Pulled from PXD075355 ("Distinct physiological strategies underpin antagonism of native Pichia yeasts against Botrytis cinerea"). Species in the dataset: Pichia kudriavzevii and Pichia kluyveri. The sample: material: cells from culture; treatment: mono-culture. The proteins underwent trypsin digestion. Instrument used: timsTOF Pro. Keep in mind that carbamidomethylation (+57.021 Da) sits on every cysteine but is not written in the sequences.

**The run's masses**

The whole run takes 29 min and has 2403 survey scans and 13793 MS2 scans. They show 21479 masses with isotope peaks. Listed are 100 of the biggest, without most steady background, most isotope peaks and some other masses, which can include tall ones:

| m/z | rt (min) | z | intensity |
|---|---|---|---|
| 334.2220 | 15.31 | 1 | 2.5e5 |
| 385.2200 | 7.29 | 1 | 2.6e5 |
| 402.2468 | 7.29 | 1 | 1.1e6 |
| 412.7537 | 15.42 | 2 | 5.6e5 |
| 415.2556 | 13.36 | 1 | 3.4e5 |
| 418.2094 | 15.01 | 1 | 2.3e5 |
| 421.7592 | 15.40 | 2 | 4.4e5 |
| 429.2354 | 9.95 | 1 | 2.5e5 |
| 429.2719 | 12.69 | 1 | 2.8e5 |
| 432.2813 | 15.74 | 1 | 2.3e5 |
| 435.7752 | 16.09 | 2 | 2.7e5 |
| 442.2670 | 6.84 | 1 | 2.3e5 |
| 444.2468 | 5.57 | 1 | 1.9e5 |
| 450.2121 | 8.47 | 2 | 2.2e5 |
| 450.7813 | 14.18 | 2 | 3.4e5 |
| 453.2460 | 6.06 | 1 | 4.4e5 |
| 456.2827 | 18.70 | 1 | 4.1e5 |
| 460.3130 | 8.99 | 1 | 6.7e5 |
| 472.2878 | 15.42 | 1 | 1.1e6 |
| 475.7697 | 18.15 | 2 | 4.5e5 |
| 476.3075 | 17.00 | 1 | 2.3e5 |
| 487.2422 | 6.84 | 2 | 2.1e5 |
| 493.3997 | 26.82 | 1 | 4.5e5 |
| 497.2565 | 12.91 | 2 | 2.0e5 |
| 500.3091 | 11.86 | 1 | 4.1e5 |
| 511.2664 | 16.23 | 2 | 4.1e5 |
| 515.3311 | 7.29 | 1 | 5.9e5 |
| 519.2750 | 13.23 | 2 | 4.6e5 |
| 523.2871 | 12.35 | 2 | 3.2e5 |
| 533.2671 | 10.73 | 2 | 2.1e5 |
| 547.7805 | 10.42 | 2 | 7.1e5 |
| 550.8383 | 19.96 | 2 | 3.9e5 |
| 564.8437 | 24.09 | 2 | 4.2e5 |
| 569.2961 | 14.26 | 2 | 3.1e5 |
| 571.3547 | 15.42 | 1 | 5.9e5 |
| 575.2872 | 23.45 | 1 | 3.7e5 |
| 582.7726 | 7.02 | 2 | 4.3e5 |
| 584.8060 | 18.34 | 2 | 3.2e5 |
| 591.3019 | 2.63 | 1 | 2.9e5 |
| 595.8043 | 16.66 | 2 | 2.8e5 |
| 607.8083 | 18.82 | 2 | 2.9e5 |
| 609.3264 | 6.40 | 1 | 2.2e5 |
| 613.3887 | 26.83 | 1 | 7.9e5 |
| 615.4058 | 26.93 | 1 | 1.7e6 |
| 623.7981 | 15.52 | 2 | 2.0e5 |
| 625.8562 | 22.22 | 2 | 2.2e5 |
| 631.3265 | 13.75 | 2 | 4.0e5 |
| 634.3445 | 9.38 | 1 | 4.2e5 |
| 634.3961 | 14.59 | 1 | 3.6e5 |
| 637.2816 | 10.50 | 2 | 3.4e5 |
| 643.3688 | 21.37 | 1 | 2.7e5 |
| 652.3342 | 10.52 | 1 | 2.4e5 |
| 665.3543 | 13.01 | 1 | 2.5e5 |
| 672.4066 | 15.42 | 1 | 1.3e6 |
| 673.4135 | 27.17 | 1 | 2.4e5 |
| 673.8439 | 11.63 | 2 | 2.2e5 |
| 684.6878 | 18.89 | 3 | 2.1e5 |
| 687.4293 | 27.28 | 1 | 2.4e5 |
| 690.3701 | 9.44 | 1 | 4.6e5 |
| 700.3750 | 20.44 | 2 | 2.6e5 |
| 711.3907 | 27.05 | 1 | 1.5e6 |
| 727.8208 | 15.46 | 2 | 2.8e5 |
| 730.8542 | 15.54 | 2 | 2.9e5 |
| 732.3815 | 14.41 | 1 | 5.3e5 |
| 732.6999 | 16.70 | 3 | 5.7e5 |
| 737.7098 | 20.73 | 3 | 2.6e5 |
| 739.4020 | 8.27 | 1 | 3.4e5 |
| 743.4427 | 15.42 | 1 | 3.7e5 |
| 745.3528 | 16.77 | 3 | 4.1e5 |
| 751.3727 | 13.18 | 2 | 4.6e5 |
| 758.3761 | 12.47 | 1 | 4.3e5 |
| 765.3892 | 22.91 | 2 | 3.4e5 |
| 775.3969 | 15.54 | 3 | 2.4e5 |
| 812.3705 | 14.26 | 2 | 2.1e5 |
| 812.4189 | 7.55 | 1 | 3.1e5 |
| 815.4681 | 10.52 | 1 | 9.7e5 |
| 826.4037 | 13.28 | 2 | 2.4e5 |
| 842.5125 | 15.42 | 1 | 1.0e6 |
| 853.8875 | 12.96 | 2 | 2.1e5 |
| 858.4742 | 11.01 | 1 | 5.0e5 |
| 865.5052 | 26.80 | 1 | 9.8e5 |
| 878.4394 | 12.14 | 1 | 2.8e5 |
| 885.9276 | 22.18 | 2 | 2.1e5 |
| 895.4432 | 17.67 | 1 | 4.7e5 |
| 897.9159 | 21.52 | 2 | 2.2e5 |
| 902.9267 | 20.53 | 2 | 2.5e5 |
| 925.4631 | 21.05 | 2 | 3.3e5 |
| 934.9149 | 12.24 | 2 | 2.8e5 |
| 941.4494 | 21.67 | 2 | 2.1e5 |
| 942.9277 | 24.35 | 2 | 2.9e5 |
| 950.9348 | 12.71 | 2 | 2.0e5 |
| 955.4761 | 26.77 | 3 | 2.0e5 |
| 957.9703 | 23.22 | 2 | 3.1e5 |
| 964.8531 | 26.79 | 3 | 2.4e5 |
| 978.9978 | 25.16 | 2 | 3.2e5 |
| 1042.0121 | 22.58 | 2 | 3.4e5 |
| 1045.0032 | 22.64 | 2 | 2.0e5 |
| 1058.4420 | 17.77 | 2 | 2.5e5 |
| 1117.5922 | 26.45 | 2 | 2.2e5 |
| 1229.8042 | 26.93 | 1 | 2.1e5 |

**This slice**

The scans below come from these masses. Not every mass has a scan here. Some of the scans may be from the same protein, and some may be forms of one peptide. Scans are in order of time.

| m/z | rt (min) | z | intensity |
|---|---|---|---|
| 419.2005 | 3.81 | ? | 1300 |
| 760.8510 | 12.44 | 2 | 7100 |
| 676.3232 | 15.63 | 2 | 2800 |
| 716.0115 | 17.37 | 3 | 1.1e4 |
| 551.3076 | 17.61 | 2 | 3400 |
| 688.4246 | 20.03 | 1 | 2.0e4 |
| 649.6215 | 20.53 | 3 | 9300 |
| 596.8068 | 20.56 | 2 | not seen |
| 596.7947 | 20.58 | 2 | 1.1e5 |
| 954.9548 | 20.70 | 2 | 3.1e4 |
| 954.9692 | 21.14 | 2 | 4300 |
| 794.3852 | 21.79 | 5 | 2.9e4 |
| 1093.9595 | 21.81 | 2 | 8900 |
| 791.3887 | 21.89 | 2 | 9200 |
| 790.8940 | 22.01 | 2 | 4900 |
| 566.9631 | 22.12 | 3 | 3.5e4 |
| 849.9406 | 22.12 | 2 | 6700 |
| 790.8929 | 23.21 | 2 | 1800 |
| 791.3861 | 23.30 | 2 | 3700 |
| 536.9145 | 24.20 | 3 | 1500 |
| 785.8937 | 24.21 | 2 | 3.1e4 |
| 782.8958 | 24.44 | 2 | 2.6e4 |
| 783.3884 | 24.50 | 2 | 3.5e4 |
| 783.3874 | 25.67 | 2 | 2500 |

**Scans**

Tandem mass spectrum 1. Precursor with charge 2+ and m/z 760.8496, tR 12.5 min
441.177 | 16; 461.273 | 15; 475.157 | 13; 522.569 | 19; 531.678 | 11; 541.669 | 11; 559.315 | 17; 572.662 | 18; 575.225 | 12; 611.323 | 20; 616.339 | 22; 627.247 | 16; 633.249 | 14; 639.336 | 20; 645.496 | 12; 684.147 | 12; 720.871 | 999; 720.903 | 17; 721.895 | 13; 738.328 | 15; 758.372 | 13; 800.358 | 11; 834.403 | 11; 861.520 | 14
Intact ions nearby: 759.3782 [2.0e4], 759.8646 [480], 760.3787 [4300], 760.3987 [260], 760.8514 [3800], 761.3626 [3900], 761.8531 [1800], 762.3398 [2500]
Marked peaks: -
Interpretation: no reliable match

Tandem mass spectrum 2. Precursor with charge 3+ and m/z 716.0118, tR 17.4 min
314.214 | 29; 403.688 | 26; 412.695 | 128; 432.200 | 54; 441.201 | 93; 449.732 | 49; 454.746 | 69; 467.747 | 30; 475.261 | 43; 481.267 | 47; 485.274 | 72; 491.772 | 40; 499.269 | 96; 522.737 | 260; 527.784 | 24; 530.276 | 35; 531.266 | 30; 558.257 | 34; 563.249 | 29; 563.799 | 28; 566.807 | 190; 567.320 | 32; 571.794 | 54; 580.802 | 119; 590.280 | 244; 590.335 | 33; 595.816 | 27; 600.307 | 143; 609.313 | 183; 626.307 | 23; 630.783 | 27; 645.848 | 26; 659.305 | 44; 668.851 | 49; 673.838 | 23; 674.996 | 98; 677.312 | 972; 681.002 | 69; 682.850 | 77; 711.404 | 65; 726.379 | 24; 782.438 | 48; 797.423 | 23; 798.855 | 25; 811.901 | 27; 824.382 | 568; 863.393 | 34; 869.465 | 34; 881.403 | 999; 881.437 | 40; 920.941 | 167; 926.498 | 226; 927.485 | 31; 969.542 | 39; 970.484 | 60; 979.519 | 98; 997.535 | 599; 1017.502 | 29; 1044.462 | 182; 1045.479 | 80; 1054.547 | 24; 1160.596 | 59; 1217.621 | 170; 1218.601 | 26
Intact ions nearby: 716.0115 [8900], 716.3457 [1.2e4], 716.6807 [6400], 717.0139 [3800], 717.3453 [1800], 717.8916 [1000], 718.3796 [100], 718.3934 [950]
Marked peaks: -
Interpretation: no peptide assigned

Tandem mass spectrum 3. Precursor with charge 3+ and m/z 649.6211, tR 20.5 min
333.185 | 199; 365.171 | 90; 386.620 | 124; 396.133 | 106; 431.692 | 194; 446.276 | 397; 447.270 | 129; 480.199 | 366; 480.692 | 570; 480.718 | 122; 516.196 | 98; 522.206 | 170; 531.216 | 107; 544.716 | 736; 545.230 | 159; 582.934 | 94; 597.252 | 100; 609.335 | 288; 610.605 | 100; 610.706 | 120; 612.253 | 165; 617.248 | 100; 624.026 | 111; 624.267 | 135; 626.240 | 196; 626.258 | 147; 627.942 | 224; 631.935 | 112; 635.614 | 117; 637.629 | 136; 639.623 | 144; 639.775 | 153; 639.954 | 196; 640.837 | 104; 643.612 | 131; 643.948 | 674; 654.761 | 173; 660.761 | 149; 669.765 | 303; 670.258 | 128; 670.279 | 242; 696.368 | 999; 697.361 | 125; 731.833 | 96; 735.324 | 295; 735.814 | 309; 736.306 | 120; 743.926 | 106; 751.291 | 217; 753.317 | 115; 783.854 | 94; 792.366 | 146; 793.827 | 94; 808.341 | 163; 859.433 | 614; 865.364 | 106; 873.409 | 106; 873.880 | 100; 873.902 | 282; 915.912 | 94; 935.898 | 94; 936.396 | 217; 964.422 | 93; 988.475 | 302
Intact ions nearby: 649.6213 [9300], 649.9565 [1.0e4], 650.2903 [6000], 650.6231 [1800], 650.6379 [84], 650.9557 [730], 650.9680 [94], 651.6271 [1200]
Marked peaks: y3 +SAR at 333.185, y4 +I at 446.276, y5 +Y at 609.335, y6 +S at 696.368, y7 +Y at 859.433, y8 +E at 988.475, y12(2+) at 735.324, y10-H2O(2+) at 626.258, y11-H2O(2+) at 669.765, y11-NH3(2+) at 670.258, parent-H2O(3+) at 643.612, parent-NH3(3+) at 643.948
Interpretation: SNYLISQDEYSYISAR + a calcium ion in place of two protons (+37.947 Da) (site open) [40%] or another sequence or form [60%]
From: Lysophospholipase (CAS74_002253, A0A099P0H3), if the peptide is right

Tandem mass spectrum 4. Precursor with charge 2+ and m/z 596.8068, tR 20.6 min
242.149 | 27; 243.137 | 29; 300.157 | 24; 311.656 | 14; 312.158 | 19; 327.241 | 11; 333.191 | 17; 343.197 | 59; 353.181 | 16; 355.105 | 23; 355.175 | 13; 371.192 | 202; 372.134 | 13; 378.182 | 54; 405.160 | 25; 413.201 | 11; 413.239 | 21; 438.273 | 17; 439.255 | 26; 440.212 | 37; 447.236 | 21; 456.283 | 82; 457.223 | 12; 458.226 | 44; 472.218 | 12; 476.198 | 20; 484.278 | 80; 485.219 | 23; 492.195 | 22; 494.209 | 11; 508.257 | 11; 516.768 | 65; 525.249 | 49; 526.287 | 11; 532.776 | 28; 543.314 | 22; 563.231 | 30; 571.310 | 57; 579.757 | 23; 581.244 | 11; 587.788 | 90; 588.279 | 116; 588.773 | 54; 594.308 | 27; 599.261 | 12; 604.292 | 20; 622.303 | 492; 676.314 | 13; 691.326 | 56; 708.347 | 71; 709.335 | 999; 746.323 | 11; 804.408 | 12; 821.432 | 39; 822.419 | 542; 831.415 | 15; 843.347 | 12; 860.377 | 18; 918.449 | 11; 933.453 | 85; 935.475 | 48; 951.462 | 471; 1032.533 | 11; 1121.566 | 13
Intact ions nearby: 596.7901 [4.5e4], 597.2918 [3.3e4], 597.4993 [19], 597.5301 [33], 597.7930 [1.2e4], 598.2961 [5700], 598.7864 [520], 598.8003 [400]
Marked peaks: y3 +CAK at 378.182, y4 +F at 525.249, y5 +P at 622.303, y5(2+) at 311.656, y6 +S at 709.335, y6(2+) at 355.175, y7 +I at 822.419, y8 +E at 951.462, y9(2+) +I at 532.776, y10 +G at 1121.566, b3 +AGI at 242.149, b4 +E at 371.192, b5 +I at 484.278, b6 +S at 571.310, y6-H2O at 691.326, y7-H2O at 804.408, y8-H2O at 933.453, b4-H2O at 353.181, a4 at 343.197, a5 at 456.283, a6 at 543.314, internal GIE at 300.157, internal PFC at 405.160, internal GIEI at 413.239, internal PFCA at 476.198, internal SPFC at 492.195
Interpretation: AGIEISPFCAK [99%]
From: Lysophospholipase (CAS74_002253, A0A099P0H3)
Apparently also in the isolation window: CPNLNFNWK (2+), giving y2 at 333.191, b3 at 372.134, y3 at 447.236, b4 at 485.219, y4 at 594.308, b5 at 599.261, y5 at 708.347, y6 at 821.432, b7 at 860.377, y7 at 935.475, y8 at 1032.533

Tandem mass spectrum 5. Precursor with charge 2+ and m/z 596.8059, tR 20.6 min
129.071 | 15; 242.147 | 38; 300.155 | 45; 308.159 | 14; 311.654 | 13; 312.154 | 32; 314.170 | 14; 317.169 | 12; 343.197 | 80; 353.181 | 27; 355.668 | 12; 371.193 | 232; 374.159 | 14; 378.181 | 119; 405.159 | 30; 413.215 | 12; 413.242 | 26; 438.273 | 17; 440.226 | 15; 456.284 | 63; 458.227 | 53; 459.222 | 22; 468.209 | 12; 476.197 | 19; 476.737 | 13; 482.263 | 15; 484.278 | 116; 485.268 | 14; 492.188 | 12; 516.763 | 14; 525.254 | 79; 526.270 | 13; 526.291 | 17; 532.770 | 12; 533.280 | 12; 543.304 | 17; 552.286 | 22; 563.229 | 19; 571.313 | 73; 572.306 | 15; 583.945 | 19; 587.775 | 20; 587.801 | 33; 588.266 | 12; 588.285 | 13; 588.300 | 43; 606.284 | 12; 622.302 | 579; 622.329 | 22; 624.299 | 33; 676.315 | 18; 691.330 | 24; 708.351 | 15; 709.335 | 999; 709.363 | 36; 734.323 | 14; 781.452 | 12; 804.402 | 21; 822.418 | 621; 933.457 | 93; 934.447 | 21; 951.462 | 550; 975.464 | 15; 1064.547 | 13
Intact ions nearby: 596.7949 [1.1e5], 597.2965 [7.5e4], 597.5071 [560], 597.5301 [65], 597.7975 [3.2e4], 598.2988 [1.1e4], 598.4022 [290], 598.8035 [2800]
Same precursor as scan 4 and at about the same time. The peaks in common include that scan's y3, y4, y5, y5(2+), y6, y7, y8 and y9(2+).
Marked peaks: y3 +CAK at 378.181, y4 +F at 525.254, y5 +P at 622.302, y5(2+) at 311.654, y6 +S at 709.335, y7 +I at 822.418, y8 +E at 951.462, y9 +I at 1064.547, y9(2+) at 532.770, b3 +AGI at 242.147, b4 +E at 371.193, b5 +I at 484.278, b6 +S at 571.313, b9 +PFC at 975.464, y6-H2O at 691.330, y7-H2O at 804.402, y8-H2O at 933.457, y10-H2O(2+) at 552.286, b4-H2O at 353.181, a4 at 343.197, a5 at 456.284, parent-H2O(2+) at 587.801, internal GIE at 300.155, internal PFC at 405.159, internal GIEI at 413.242, internal PFCA at 476.197, internal SPFC at 492.188, parent-H2O(2+) iso1 at 588.300
Interpretation: AGIEISPFCAK [99%]
From: Lysophospholipase (CAS74_002253, A0A099P0H3)

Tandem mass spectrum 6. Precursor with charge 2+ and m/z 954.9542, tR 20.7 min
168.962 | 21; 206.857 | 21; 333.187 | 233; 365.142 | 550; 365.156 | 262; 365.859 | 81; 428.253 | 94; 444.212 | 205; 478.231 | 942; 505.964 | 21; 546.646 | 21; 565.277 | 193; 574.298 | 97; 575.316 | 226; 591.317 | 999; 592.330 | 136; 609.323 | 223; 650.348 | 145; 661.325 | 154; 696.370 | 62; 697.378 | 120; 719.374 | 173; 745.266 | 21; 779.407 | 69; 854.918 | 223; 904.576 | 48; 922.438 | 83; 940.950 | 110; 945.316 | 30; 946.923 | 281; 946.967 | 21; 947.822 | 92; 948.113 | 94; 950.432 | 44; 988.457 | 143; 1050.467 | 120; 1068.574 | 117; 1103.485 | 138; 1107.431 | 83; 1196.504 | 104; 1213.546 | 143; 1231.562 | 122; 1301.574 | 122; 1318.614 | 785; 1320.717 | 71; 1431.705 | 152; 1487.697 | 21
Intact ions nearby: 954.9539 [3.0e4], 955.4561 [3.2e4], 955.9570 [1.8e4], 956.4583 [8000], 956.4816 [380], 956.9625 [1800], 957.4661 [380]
Marked peaks: y3 +SAR at 333.187, y6 +SYI at 696.370, y8 +EY at 988.457, y9 +D at 1103.485, y10 +Q at 1231.562, y11 +S at 1318.614, b3 +SNY at 365.142, b4 +L at 478.231, b5 +I at 591.317, b9 at 1050.467, b10 +Y at 1213.546, y4-H2O at 428.253, y11-NH3 at 1301.574, b5-NH3 at 574.298, b6-NH3 at 661.325, b10-NH3 at 1196.504, internal ISQD at 444.212
Interpretation: SNYLISQDEYSYISAR [99%]
From: Lysophospholipase (CAS74_002253, A0A099P0H3)

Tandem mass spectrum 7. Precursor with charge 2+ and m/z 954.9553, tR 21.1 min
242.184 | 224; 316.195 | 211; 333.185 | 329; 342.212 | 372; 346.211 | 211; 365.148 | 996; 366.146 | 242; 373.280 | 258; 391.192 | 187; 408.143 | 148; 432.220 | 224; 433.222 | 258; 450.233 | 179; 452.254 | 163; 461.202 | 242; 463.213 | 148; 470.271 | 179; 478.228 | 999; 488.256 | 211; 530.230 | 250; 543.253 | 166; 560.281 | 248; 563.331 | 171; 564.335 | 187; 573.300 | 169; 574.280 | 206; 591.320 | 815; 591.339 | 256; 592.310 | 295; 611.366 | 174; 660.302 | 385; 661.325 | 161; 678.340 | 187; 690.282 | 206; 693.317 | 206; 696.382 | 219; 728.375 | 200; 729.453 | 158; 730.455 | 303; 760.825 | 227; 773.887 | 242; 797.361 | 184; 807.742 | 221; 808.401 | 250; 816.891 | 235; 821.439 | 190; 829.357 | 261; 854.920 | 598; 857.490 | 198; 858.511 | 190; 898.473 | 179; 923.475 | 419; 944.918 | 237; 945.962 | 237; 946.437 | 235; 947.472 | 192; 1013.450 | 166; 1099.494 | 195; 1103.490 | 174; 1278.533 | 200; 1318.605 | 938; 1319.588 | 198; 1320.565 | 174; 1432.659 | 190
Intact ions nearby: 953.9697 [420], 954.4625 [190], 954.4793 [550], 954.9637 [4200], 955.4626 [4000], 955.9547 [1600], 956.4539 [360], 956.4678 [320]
Same precursor as scan 6 and at about the same time. Shared peaks include that scan's b3, b4, b5, y3, y9 and y11.
Marked peaks: y3 +SAR at 333.185, y9 at 1103.490, y11 +SQ at 1318.605, b3 +SNY at 365.148, b4 +L at 478.228, b5 +I at 591.320, b6 +S at 678.340, y5-NH3 at 592.310, y9-H2O(2+) at 543.253, b4-NH3 at 461.202, b5-H2O at 573.300, b5-NH3 at 574.280, b6-NH3 at 661.325, a4 at 450.233, parent-H2O(2+) at 945.962, parent-NH3(2+) at 946.437
Interpretation: SNYLISQDEYSYISAR [90%]
From: Lysophospholipase (CAS74_002253, A0A099P0H3)

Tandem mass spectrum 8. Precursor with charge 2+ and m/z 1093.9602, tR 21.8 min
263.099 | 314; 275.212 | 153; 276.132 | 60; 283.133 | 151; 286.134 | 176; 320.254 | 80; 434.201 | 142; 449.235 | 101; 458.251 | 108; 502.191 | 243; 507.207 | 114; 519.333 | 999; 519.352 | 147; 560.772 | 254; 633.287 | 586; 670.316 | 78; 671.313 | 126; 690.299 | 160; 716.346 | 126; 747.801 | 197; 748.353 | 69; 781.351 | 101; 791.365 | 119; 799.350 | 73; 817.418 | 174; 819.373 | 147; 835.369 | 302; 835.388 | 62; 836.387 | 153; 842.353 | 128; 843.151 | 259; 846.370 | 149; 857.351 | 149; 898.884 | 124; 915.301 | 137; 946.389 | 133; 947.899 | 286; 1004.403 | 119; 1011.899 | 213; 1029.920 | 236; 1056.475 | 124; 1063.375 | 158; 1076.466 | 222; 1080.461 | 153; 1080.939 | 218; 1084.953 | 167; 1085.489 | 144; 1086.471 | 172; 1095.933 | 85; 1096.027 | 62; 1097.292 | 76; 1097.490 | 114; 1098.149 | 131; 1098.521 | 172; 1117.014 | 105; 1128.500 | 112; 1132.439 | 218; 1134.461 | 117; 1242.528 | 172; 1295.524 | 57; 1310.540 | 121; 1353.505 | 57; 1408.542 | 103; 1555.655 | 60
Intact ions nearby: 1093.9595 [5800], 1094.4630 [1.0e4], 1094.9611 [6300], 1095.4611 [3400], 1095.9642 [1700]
Marked peaks: -
Interpretation: unassigned

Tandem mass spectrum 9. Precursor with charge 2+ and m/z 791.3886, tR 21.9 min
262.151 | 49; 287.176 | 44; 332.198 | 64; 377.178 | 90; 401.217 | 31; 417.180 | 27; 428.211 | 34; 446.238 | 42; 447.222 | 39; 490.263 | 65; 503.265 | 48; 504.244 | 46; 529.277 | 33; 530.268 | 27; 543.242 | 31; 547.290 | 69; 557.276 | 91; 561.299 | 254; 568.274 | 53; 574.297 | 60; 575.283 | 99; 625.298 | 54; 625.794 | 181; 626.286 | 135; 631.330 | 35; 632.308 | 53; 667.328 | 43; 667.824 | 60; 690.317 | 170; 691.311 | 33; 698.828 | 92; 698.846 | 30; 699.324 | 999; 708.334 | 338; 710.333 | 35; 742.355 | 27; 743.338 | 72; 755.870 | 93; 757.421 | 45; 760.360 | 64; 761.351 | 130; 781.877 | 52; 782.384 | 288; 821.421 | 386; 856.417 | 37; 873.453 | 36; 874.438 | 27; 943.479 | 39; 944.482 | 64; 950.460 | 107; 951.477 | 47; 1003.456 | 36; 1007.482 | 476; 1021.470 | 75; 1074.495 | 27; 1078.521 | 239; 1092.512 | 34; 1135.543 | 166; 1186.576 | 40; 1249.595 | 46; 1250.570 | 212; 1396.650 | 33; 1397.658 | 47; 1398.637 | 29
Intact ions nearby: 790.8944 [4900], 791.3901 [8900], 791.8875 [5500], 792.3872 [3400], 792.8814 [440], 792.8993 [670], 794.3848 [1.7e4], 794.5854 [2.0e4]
Marked peaks: y2 +SR at 262.151, y3 +D at 377.178, y4 +L at 490.263, y5 +A at 561.299, y6 +M(+15.99) at 708.334, y7 +I at 821.421, y8 +E at 950.460, y9 +G at 1007.482, y10 +A at 1078.521, y11 +G at 1135.543, y11(2+) at 568.274, y12 +N(+0.98) at 1250.570, y12(2+) at 625.794, y13 +F at 1397.658, y13(2+) at 699.324, y14(2+) +L at 755.870, b3 +ALF at 332.198, b4 +N(+0.98) at 447.222, b5 +G at 504.244, b6 +A at 575.283, b7 +G at 632.308, b8 +E at 761.351, b9 +I at 874.438, b10 +M(+15.99) at 1021.470, b11 +A at 1092.512, y6-H2O at 690.317, y6-NH3 at 691.311, y7-CH4SO at 757.421, y9-CH4SO at 943.479, y12-CH4SO at 1186.576, y13-CH4SO(2+) at 667.328, b6-H2O at 557.276, b8-H2O at 743.338, b9-H2O at 856.417, b10-H2O at 1003.456, b11-H2O at 1074.495, a6 at 547.290, parent-H2O(2+) at 782.384, y13-CH4SO(2+) iso1 at 667.824
Interpretation: ALFN(+0.98)GAGEIM(+15.99)ALDSR [99%]
From: Lysophospholipase (CAS74_002253, A0A099P0H3)

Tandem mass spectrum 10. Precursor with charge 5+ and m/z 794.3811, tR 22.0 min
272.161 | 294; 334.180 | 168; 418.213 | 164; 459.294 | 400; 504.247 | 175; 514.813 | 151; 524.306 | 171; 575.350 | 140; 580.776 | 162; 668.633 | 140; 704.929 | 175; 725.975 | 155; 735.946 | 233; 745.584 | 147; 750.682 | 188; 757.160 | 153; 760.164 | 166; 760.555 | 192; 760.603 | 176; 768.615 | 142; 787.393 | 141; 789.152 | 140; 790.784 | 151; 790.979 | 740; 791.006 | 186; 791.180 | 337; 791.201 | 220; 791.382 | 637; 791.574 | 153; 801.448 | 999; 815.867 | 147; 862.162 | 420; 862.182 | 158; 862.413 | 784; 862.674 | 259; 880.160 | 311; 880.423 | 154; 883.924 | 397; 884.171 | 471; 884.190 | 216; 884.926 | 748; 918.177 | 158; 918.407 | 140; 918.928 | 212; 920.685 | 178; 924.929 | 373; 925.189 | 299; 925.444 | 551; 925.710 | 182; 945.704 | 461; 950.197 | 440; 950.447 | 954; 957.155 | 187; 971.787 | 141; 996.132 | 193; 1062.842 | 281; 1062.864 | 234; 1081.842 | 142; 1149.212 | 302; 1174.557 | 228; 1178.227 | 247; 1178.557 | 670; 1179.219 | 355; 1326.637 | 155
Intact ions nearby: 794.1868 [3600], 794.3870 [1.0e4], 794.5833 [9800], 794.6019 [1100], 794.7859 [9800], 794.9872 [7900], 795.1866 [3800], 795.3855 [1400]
Marked peaks: -
Interpretation: no peptide assigned

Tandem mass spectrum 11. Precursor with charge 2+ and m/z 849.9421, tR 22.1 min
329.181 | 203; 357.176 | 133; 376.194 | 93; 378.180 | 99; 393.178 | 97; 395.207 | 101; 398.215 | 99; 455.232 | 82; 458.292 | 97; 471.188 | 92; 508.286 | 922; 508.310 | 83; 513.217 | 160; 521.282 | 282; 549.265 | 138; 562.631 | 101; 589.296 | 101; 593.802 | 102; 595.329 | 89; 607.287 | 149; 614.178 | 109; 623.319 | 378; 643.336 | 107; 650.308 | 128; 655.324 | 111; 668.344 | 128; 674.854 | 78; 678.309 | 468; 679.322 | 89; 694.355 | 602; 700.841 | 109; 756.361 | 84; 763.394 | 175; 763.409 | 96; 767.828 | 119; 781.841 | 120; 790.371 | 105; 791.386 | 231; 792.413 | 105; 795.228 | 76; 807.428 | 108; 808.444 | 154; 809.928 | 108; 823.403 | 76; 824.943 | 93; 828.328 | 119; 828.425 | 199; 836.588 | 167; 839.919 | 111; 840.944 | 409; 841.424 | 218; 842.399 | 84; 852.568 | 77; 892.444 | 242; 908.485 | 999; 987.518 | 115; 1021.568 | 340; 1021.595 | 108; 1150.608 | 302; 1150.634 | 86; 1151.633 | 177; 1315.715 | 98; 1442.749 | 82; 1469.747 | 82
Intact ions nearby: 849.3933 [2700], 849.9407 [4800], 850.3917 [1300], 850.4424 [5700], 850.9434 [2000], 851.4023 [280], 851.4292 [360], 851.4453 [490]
Marked peaks: y3 +YGR at 395.207, y4 +L at 508.286, y5 +D at 623.319, y6 +A at 694.355, y7 +L at 807.428, y8 +T at 908.485, y9 +I at 1021.568, y10 +E at 1150.608, b3 +KEA at 329.181, b5 +GY at 549.265, b6 +E at 678.309, b7 +I at 791.386, b8 +T at 892.444, y3-NH3 at 378.180, b9-H2O at 987.518, a7 at 763.394, parent-H2O(2+) at 840.944, parent-NH3(2+) at 841.424
Interpretation: KEAGYEITLADLYGR [99%]
From: Lysophospholipase (CAS74_002253, A0A099P0H3)

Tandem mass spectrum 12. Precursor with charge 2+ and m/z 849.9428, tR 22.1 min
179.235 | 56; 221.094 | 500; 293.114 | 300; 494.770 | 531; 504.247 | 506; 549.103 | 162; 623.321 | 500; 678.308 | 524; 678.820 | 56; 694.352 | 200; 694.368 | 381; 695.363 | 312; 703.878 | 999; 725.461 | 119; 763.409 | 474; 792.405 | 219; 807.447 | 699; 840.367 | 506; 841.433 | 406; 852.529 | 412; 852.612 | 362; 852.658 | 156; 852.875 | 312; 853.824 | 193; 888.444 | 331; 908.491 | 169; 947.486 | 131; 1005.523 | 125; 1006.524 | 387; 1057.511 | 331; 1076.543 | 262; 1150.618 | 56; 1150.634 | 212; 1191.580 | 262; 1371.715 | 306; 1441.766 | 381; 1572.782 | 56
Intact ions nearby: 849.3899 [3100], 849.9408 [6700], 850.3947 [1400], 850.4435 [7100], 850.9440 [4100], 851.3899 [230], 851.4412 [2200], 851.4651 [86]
The same precursor as scan 11 and at about the same time. Shared peaks include scan 11's b6, y5, y6, y7, y8 and y10.
Marked peaks: y5 at 623.321, y6 +A at 694.352, y7 +L at 807.447, y8 +T at 908.491, y10 +EI at 1150.618, b6 at 678.308, b9 +ITL at 1005.523, b10 +A at 1076.543, b11 +D at 1191.580, parent-NH3(2+) at 841.433
Interpretation: KEAGYEITLADLYGR [99%]
From: Lysophospholipase (CAS74_002253, A0A099P0H3)

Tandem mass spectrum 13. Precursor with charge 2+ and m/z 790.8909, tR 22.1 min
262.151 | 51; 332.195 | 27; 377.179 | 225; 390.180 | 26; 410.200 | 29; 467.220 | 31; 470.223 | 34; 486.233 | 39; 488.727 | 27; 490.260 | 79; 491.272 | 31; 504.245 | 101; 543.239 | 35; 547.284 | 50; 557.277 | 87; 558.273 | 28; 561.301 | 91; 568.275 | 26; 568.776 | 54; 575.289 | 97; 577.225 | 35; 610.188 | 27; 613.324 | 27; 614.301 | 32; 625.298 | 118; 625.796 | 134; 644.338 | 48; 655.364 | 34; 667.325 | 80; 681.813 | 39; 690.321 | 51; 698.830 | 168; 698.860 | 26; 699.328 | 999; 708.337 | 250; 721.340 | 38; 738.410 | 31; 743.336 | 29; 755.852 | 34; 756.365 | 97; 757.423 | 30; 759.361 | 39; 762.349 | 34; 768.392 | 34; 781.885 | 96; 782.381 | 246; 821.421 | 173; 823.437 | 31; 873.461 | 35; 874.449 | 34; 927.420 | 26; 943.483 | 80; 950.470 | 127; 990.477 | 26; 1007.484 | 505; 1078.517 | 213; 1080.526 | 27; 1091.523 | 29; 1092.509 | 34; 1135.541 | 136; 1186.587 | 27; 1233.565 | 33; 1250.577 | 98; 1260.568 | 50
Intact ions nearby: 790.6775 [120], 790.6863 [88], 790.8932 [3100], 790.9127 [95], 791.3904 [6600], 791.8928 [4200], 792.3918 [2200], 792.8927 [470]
Against scan 9, this peptide measures about 1.00 Da lighter. Recurring here: that scan's y5, y6, y7, y8, y9, y10, y11 and y11(2+). Moved by the same mass, divided by the ion's charge: that scan's b11 to 1091.523, y12(2+) to 625.298, y13(2+) to 698.830.
Marked peaks: y2 +SR at 262.151, y3 +D at 377.179, y4 +L at 490.260, y5 +A at 561.301, y6 +M(+15.99) at 708.337, y7 +I at 821.421, y8 +E at 950.470, y9 +G at 1007.484, y9(2+) at 504.245, y10 +A at 1078.517, y11 +G at 1135.541, y11(2+) at 568.275, y12(2+) +N at 625.298, y13(2+) +F at 698.830, b3 +ALF at 332.195, b11 at 1091.523, y6-CH4SO at 644.338, y6-H2O at 690.321, y7-CH4SO at 757.423, y8-NH3(2+) at 467.220, y9-CH4SO at 943.483, b5-NH3 at 486.233, b6-NH3 at 557.277, b7-NH3 at 614.301, b8-NH3 at 743.336, b12-H2O at 1186.587, parent-H2O(2+) at 781.885, parent-NH3(2+) at 782.381, internal FNGA at 390.180, y12(2+) iso1 at 625.796
Interpretation: ALFNGAGEIM(+15.99)ALDSR [99%]
From: Lysophospholipase (CAS74_002253, A0A099P0H3)

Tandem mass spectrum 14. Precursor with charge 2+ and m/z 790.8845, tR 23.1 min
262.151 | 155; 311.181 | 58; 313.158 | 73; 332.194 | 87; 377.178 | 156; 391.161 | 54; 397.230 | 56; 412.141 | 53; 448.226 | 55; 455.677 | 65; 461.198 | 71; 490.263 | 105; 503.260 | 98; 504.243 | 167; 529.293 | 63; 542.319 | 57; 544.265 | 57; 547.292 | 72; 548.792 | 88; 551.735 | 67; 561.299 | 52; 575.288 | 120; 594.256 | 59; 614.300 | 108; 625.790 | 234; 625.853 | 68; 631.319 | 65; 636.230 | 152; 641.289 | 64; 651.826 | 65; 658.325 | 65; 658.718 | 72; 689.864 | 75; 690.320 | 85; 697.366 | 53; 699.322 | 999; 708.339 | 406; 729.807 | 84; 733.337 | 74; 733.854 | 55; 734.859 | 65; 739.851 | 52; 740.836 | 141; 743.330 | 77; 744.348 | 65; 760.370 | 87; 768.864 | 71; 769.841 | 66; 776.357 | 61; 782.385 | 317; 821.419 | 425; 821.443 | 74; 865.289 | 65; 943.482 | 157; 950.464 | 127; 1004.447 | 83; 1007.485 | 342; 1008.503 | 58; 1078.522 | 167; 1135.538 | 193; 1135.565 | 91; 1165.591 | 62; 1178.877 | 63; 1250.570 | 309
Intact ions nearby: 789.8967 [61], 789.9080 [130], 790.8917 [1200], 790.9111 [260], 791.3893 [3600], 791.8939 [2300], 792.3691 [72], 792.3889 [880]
Same precursor as scan 13. Shared peaks include that scan's y5, y6, y7, y8, y9, y9(2+), y10 and y11.
Marked peaks: y2 +SR at 262.151, y3 +D at 377.178, y4 +L at 490.263, y5 +A at 561.299, y6 +M(+15.99) at 708.339, y7 +I at 821.419, y8 +E at 950.464, y9 +G at 1007.485, y9(2+) at 504.243, y10 +A at 1078.522, y11 +G at 1135.538, b3 +ALF at 332.194, b5 +NG at 503.260, b7 +AG at 631.319, b8 +E at 760.370, y5-NH3 at 544.265, y6-H2O at 690.320, y9-CH4SO at 943.482, b7-NH3 at 614.300, b8-NH3 at 743.330, parent-NH3(2+) at 782.385
Interpretation: ALFNGAGEIM(+15.99)ALDSR [90%]
From: Lysophospholipase (CAS74_002253, A0A099P0H3)

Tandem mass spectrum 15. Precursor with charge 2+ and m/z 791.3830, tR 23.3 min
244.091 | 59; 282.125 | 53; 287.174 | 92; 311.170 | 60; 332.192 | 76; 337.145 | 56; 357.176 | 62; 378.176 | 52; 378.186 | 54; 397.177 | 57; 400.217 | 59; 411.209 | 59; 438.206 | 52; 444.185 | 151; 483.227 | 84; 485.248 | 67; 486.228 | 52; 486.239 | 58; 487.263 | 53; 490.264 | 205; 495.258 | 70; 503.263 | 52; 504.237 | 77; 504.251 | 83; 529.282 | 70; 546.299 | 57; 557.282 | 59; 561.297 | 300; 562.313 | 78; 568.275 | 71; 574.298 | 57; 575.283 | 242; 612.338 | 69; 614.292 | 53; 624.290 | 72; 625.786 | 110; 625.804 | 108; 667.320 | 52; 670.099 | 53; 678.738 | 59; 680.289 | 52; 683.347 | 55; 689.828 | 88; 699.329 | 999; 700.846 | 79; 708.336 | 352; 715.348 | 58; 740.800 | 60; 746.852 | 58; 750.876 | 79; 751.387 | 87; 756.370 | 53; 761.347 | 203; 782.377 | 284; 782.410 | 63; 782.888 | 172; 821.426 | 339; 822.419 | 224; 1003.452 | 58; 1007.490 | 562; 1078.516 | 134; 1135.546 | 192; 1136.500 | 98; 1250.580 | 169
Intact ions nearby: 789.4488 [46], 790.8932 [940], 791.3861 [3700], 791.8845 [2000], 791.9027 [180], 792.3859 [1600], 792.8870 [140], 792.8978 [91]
The same precursor as scan 9. Shared peaks include scan 9's y7, y9, y10, y11, y11(2+), y12, y12(2+) and y13(2+).
Marked peaks: y4 at 490.264, y5 +A at 561.297, y6 +M(+15.99) at 708.336, y7 +I at 821.426, y7(2+) at 411.209, y9 +GE at 1007.490, y10 +A at 1078.516, y11 +G at 1135.546, y11(2+) at 568.275, y12 +N(+0.98) at 1250.580, y12(2+) at 625.786, y13(2+) +F at 699.329, b3 +ALF at 332.192, b5 +N(+0.98)G at 504.251, b6 +A at 575.283, b8 +GE at 761.347, y13-CH4SO(2+) at 667.320, y14-H2O(2+) at 746.852, b5-H2O at 486.239, b6-H2O at 557.282, b7-H2O at 614.292, b10-H2O at 1003.452, parent-H2O(2+) at 782.377
Interpretation: ALFN(+0.98)GAGEIM(+15.99)ALDSR [99%]
From: Lysophospholipase (CAS74_002253, A0A099P0H3)

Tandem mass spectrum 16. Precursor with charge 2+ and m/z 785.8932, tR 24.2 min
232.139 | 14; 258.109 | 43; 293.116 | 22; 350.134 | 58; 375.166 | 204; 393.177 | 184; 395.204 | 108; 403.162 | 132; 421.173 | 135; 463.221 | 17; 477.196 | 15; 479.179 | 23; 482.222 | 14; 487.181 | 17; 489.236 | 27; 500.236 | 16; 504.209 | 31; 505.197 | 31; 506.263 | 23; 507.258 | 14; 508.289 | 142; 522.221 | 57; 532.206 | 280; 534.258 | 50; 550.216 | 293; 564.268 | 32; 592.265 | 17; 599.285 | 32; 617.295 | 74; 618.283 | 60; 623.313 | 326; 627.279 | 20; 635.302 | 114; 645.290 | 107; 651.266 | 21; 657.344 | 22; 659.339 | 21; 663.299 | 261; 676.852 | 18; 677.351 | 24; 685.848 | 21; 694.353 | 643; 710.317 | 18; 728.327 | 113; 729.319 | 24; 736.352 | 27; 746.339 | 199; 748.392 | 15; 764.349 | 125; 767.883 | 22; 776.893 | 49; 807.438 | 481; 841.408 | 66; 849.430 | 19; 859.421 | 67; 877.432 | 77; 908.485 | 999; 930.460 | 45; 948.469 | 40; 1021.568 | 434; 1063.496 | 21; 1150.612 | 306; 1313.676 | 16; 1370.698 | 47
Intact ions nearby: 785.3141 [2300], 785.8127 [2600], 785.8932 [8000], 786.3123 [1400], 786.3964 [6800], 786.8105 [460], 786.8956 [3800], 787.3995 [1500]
Relative to scan 11, this peptide measures about 128.10 Da lighter. The peaks in common include scan 11's y3, y4, y5, y6, y7, y8, y9 and y10. Shifted by that mass: that scan's b5 to 421.173 (b4 here), b6 to 550.216 (b5 here), b7 to 663.299 (b6 here), b8 to 764.349 (b7 here).
Marked peaks: y2 +GR at 232.139, y3 +Y at 395.204, y4 +L at 508.289, y5 +D at 623.313, y6 +A at 694.353, y7 +L at 807.438, y8 +T at 908.485, y9 +I at 1021.568, y10 +E at 1150.612, y11 +Y at 1313.676, y11(2+) at 657.344, y12 +G at 1370.698, y12(2+) at 685.848, b3 +EAG at 258.109, b4 +Y at 421.173, b5 +E at 550.216, b6 +I at 663.299, b7 +T at 764.349, b8 +L at 877.432, b9 +A at 948.469, b10 +D at 1063.496, y12-H2O(2+) at 676.852, b4-H2O at 403.162, b5-H2O at 532.206, b6-H2O at 645.290, b7-H2O at 746.339, b8-H2O at 859.421, b9-H2O at 930.460, a4 at 393.177, a5 at 522.221, a6 at 635.302, a7 at 736.352, parent-H2O(2+) at 776.893, internal YE at 293.116, internal GYE at 350.134, internal GYEI at 463.221, y12-H2O(2+) iso1 at 677.351
Interpretation: EAGYEITLADLYGR [99%]
From: Lysophospholipase (CAS74_002253, A0A099P0H3)

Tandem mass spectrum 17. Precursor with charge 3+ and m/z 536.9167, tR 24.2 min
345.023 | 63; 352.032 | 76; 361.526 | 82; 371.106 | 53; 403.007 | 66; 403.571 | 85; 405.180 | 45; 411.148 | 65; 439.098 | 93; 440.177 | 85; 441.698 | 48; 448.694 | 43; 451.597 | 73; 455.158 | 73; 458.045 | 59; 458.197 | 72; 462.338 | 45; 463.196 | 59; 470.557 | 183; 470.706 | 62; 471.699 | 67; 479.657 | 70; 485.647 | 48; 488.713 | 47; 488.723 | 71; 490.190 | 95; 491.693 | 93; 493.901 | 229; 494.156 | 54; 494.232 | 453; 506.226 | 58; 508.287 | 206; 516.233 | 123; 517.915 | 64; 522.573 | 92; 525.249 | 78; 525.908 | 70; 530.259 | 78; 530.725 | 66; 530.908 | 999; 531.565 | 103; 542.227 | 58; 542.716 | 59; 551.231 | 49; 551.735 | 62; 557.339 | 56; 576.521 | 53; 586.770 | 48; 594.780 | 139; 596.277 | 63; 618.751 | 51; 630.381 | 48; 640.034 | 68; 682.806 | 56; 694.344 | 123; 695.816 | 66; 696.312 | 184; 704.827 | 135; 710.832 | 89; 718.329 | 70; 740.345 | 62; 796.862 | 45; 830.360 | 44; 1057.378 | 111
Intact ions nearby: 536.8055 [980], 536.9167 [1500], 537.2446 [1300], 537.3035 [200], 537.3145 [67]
Marked peaks: y4 at 508.287, y6 +AD at 694.344, y10(2+) at 594.780, y12(2+) +GY at 704.827, y13(2+) +A at 740.345, y13(3+) at 493.901, y12-H2O(2+) at 695.816, y12-NH3(2+) at 696.312, parent-H2O(3+) at 530.908
Interpretation: EAGYEITLADLYGR + a potassium ion in place of a proton (+37.956 Da) (site open) [40%] or another sequence or form [60%]
From: Lysophospholipase (CAS74_002253, A0A099P0H3), if the peptide is right

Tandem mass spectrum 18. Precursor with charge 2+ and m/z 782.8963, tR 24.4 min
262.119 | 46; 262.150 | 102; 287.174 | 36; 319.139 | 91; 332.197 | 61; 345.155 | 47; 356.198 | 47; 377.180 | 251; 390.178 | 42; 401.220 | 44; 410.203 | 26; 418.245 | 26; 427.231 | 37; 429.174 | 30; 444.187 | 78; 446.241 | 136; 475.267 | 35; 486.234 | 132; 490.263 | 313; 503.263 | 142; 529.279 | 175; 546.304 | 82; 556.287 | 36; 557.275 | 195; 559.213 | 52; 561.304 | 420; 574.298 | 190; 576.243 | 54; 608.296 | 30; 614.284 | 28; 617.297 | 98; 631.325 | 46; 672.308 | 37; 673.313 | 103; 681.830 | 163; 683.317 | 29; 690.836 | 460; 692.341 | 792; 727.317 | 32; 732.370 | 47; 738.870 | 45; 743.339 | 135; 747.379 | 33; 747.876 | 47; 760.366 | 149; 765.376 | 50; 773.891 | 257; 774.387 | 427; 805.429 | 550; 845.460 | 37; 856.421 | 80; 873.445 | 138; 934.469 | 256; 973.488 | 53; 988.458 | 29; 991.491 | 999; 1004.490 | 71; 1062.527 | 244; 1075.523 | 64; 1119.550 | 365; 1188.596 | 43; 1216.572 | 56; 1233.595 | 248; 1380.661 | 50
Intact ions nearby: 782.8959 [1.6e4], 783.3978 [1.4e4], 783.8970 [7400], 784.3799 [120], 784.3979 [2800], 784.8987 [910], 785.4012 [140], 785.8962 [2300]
Relative to scan 14, the neutral mass is about 15.98 Da lighter. Shared peaks include scan 14's b3, b5, b7, b8, y2, y3, y4 and y5. Shifted by that mass: scan 14's y7 to 805.429, y8 to 934.469, y9 to 991.491, y10 to 1062.527, y11 to 1119.550.
Marked peaks: y2 +SR at 262.150, y3 +D at 377.180, y4 +L at 490.263, y5 +A at 561.304, y6 +M at 692.341, y7 +I at 805.429, y8 +E at 934.469, y9 +G at 991.491, y10 +A at 1062.527, y11 +G at 1119.550, y12 +N at 1233.595, y12(2+) at 617.297, y13 +F at 1380.661, y13(2+) at 690.836, y14(2+) +L at 747.379, b3 +ALF at 332.197, b4 +N at 446.241, b5 +G at 503.263, b6 +A at 574.298, b7 +G at 631.325, b8 +E at 760.366, b9 +I at 873.445, b10 +M at 1004.490, b11 +A at 1075.523, b12 +L at 1188.596, y9-H2O at 973.488, y12-NH3 at 1216.572, y12-H2O(2+) at 608.296, y13-H2O(2+) at 681.830, y14-NH3(2+) at 738.870, b5-NH3 at 486.234, b6-H2O at 556.287, b6-NH3 at 557.275, b8-NH3 at 743.339, b9-NH3 at 856.421, a4 at 418.245, a5 at 475.267, a6 at 546.304, a8 at 732.370, a9 at 845.460, parent-H2O(2+) at 773.891, parent-NH3(2+) at 774.387, internal FN at 262.119, internal FNG at 319.139, internal FNGA at 390.178, y14(2+) iso1 at 747.876
Interpretation: ALFNGAGEIMALDSR [99%]
From: Lysophospholipase (CAS74_002253, A0A099P0H3)

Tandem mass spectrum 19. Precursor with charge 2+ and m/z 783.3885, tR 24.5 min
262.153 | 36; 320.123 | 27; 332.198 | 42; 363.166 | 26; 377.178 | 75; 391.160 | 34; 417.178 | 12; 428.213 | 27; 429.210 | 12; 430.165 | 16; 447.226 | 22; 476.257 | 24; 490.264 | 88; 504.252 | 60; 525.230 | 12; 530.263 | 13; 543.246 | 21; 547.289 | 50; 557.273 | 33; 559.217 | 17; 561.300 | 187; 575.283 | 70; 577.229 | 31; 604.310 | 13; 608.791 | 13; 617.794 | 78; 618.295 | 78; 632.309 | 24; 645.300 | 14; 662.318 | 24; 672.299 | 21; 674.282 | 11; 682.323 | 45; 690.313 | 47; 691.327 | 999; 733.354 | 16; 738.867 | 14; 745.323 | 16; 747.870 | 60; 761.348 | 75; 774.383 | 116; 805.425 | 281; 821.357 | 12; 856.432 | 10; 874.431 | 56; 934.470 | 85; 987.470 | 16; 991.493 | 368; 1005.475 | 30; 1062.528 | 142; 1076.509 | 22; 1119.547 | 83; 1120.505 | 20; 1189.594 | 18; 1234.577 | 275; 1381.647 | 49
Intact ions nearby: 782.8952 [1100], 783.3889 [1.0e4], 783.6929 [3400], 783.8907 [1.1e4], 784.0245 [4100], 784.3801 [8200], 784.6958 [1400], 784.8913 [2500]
Relative to scan 18, this peptide measures about 0.98 Da heavier. Shared peaks include that scan's y3, y4, y5, y7, y8, y9, y10 and y11. Shifted by that mass: that scan's b4 to 447.226, b5 to 504.252, b6 to 575.283, b7 to 632.309, b8 to 761.348.
Marked peaks: y2 +SR at 262.153, y3 +D at 377.178, y4 +L at 490.264, y5 +A at 561.300, y7 +IM at 805.425, y8 +E at 934.470, y9 +G at 991.493, y10 +A at 1062.528, y11 +G at 1119.547, y12 +N(+0.98) at 1234.577, y12(2+) at 617.794, y13 +F at 1381.647, y13(2+) at 691.327, y14(2+) +L at 747.870, b3 +ALF at 332.198, b4 +N(+0.98) at 447.226, b5 +G at 504.252, b6 +A at 575.283, b7 +G at 632.309, b8 +E at 761.348, b9 +I at 874.431, b10 +M at 1005.475, b11 +A at 1076.509, b12 +L at 1189.594, y12-H2O(2+) at 608.791, y13-H2O(2+) at 682.323, y14-H2O(2+) at 738.867, b4-H2O at 429.210, b6-H2O at 557.273, b9-H2O at 856.432, b10-H2O at 987.470, a6 at 547.289, a7 at 604.310, a8 at 733.354, parent-H2O(2+) at 774.383, internal FN(+0.98)G at 320.123, internal FN(+0.98)GA at 391.160, y12(2+) iso1 at 618.295
Interpretation: ALFN(+0.98)GAGEIMALDSR [99%]
From: Lysophospholipase (CAS74_002253, A0A099P0H3)

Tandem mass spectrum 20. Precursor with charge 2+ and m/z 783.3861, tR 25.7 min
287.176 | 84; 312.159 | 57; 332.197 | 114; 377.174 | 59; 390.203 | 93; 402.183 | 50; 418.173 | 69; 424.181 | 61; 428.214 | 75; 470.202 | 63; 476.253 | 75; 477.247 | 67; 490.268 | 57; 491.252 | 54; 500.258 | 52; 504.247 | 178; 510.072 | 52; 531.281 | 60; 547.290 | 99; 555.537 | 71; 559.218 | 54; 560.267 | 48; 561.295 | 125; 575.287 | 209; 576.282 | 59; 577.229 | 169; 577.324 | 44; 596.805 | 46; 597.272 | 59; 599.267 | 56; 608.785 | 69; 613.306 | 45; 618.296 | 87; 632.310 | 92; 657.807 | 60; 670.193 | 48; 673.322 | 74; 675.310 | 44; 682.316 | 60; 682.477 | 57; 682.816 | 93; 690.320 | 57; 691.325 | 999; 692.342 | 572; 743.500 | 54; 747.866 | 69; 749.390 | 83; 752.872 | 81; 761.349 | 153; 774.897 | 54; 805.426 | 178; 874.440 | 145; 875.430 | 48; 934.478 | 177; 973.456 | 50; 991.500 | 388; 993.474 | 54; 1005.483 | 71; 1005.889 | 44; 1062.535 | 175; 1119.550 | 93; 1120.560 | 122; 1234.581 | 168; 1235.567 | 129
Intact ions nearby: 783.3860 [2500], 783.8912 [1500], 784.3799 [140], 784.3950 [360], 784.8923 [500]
The same precursor as scan 19. Recurring here: scan 19's y7, y8, y9, y10, y11, y12, y13(2+) and y14(2+).
Marked peaks: y3 +DSR at 377.174, y4 +L at 490.268, y5 +A at 561.295, y6 +M at 692.342, y7 +I at 805.426, y8 +E at 934.478, y9 +G at 991.500, y10 +A at 1062.535, y11 +G at 1119.550, y11(2+) at 560.267, y12 +N(+0.98) at 1234.581, y13(2+) +F at 691.325, y14(2+) +L at 747.866, b3 +ALF at 332.197, b5 +N(+0.98)G at 504.247, b6 +A at 575.287, b7 +G at 632.310, b8 +E at 761.349, b9 +I at 874.440, b10 +M at 1005.483, y6-NH3 at 675.310, y12-H2O(2+) at 608.785, y13-H2O(2+) at 682.316, y13-NH3(2+) at 682.816, a5 at 476.253, a6 at 547.290, y11 iso1 at 1120.560
Interpretation: ALFN(+0.98)GAGEIMALDSR [99%]
From: Lysophospholipase (CAS74_002253, A0A099P0H3)

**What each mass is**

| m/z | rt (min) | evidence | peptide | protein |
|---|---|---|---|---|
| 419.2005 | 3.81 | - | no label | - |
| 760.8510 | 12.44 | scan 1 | no label | - |
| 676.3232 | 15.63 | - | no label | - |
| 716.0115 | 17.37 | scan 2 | no label | - |
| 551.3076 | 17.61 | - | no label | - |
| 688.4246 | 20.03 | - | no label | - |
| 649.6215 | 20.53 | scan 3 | SNYLISQDEYSYISAR, carrying a calcium ion in place of two protons (+37.947 Da) at an undetermined site (only a guess) | Lysophospholipase (A0A099P0H3), if the peptide is right |
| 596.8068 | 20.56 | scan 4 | AGIEISPFCAK | Lysophospholipase (A0A099P0H3) |
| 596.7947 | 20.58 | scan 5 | AGIEISPFCAK | Lysophospholipase (A0A099P0H3) |
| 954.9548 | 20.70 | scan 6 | SNYLISQDEYSYISAR | Lysophospholipase (A0A099P0H3) |
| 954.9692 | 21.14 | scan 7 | SNYLISQDEYSYISAR | Lysophospholipase (A0A099P0H3) |
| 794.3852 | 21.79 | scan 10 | no label | - |
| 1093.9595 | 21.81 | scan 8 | no label | - |
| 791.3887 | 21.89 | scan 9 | ALFN(+0.98)GAGEIM(+15.99)ALDSR | Lysophospholipase (A0A099P0H3) |
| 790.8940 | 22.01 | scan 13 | ALFNGAGEIM(+15.99)ALDSR | Lysophospholipase (A0A099P0H3) |
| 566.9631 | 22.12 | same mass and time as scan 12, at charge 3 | KEAGYEITLADLYGR | Lysophospholipase (A0A099P0H3) |
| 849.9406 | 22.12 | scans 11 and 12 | KEAGYEITLADLYGR | Lysophospholipase (A0A099P0H3) |
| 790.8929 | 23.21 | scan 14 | ALFNGAGEIM(+15.99)ALDSR | Lysophospholipase (A0A099P0H3) |
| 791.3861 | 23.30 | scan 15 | ALFN(+0.98)GAGEIM(+15.99)ALDSR | Lysophospholipase (A0A099P0H3) |
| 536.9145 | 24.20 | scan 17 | EAGYEITLADLYGR + a potassium ion in place of a proton (+37.956 Da) (site open) (only a guess) | Lysophospholipase (A0A099P0H3), if the peptide is right |
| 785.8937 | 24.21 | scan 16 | EAGYEITLADLYGR | Lysophospholipase (A0A099P0H3) |
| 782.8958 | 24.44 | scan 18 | ALFNGAGEIMALDSR | Lysophospholipase (A0A099P0H3) |
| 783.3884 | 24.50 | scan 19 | ALFN(+0.98)GAGEIMALDSR | Lysophospholipase (A0A099P0H3) |
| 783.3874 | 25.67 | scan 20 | ALFN(+0.98)GAGEIMALDSR | Lysophospholipase (A0A099P0H3) |

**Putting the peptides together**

- Scans 4, 5, 6, 7, 9, 11, 12, 13, 14, 15, 16, 18, 19 and 20: 5 peptides of Lysophospholipase (CAS74_002253, A0A099P0H3). These scans cover residues 53-68, 118-132, 207-221 and 577-587 of its 653 residues. Scans 3 and 17 may belong here too.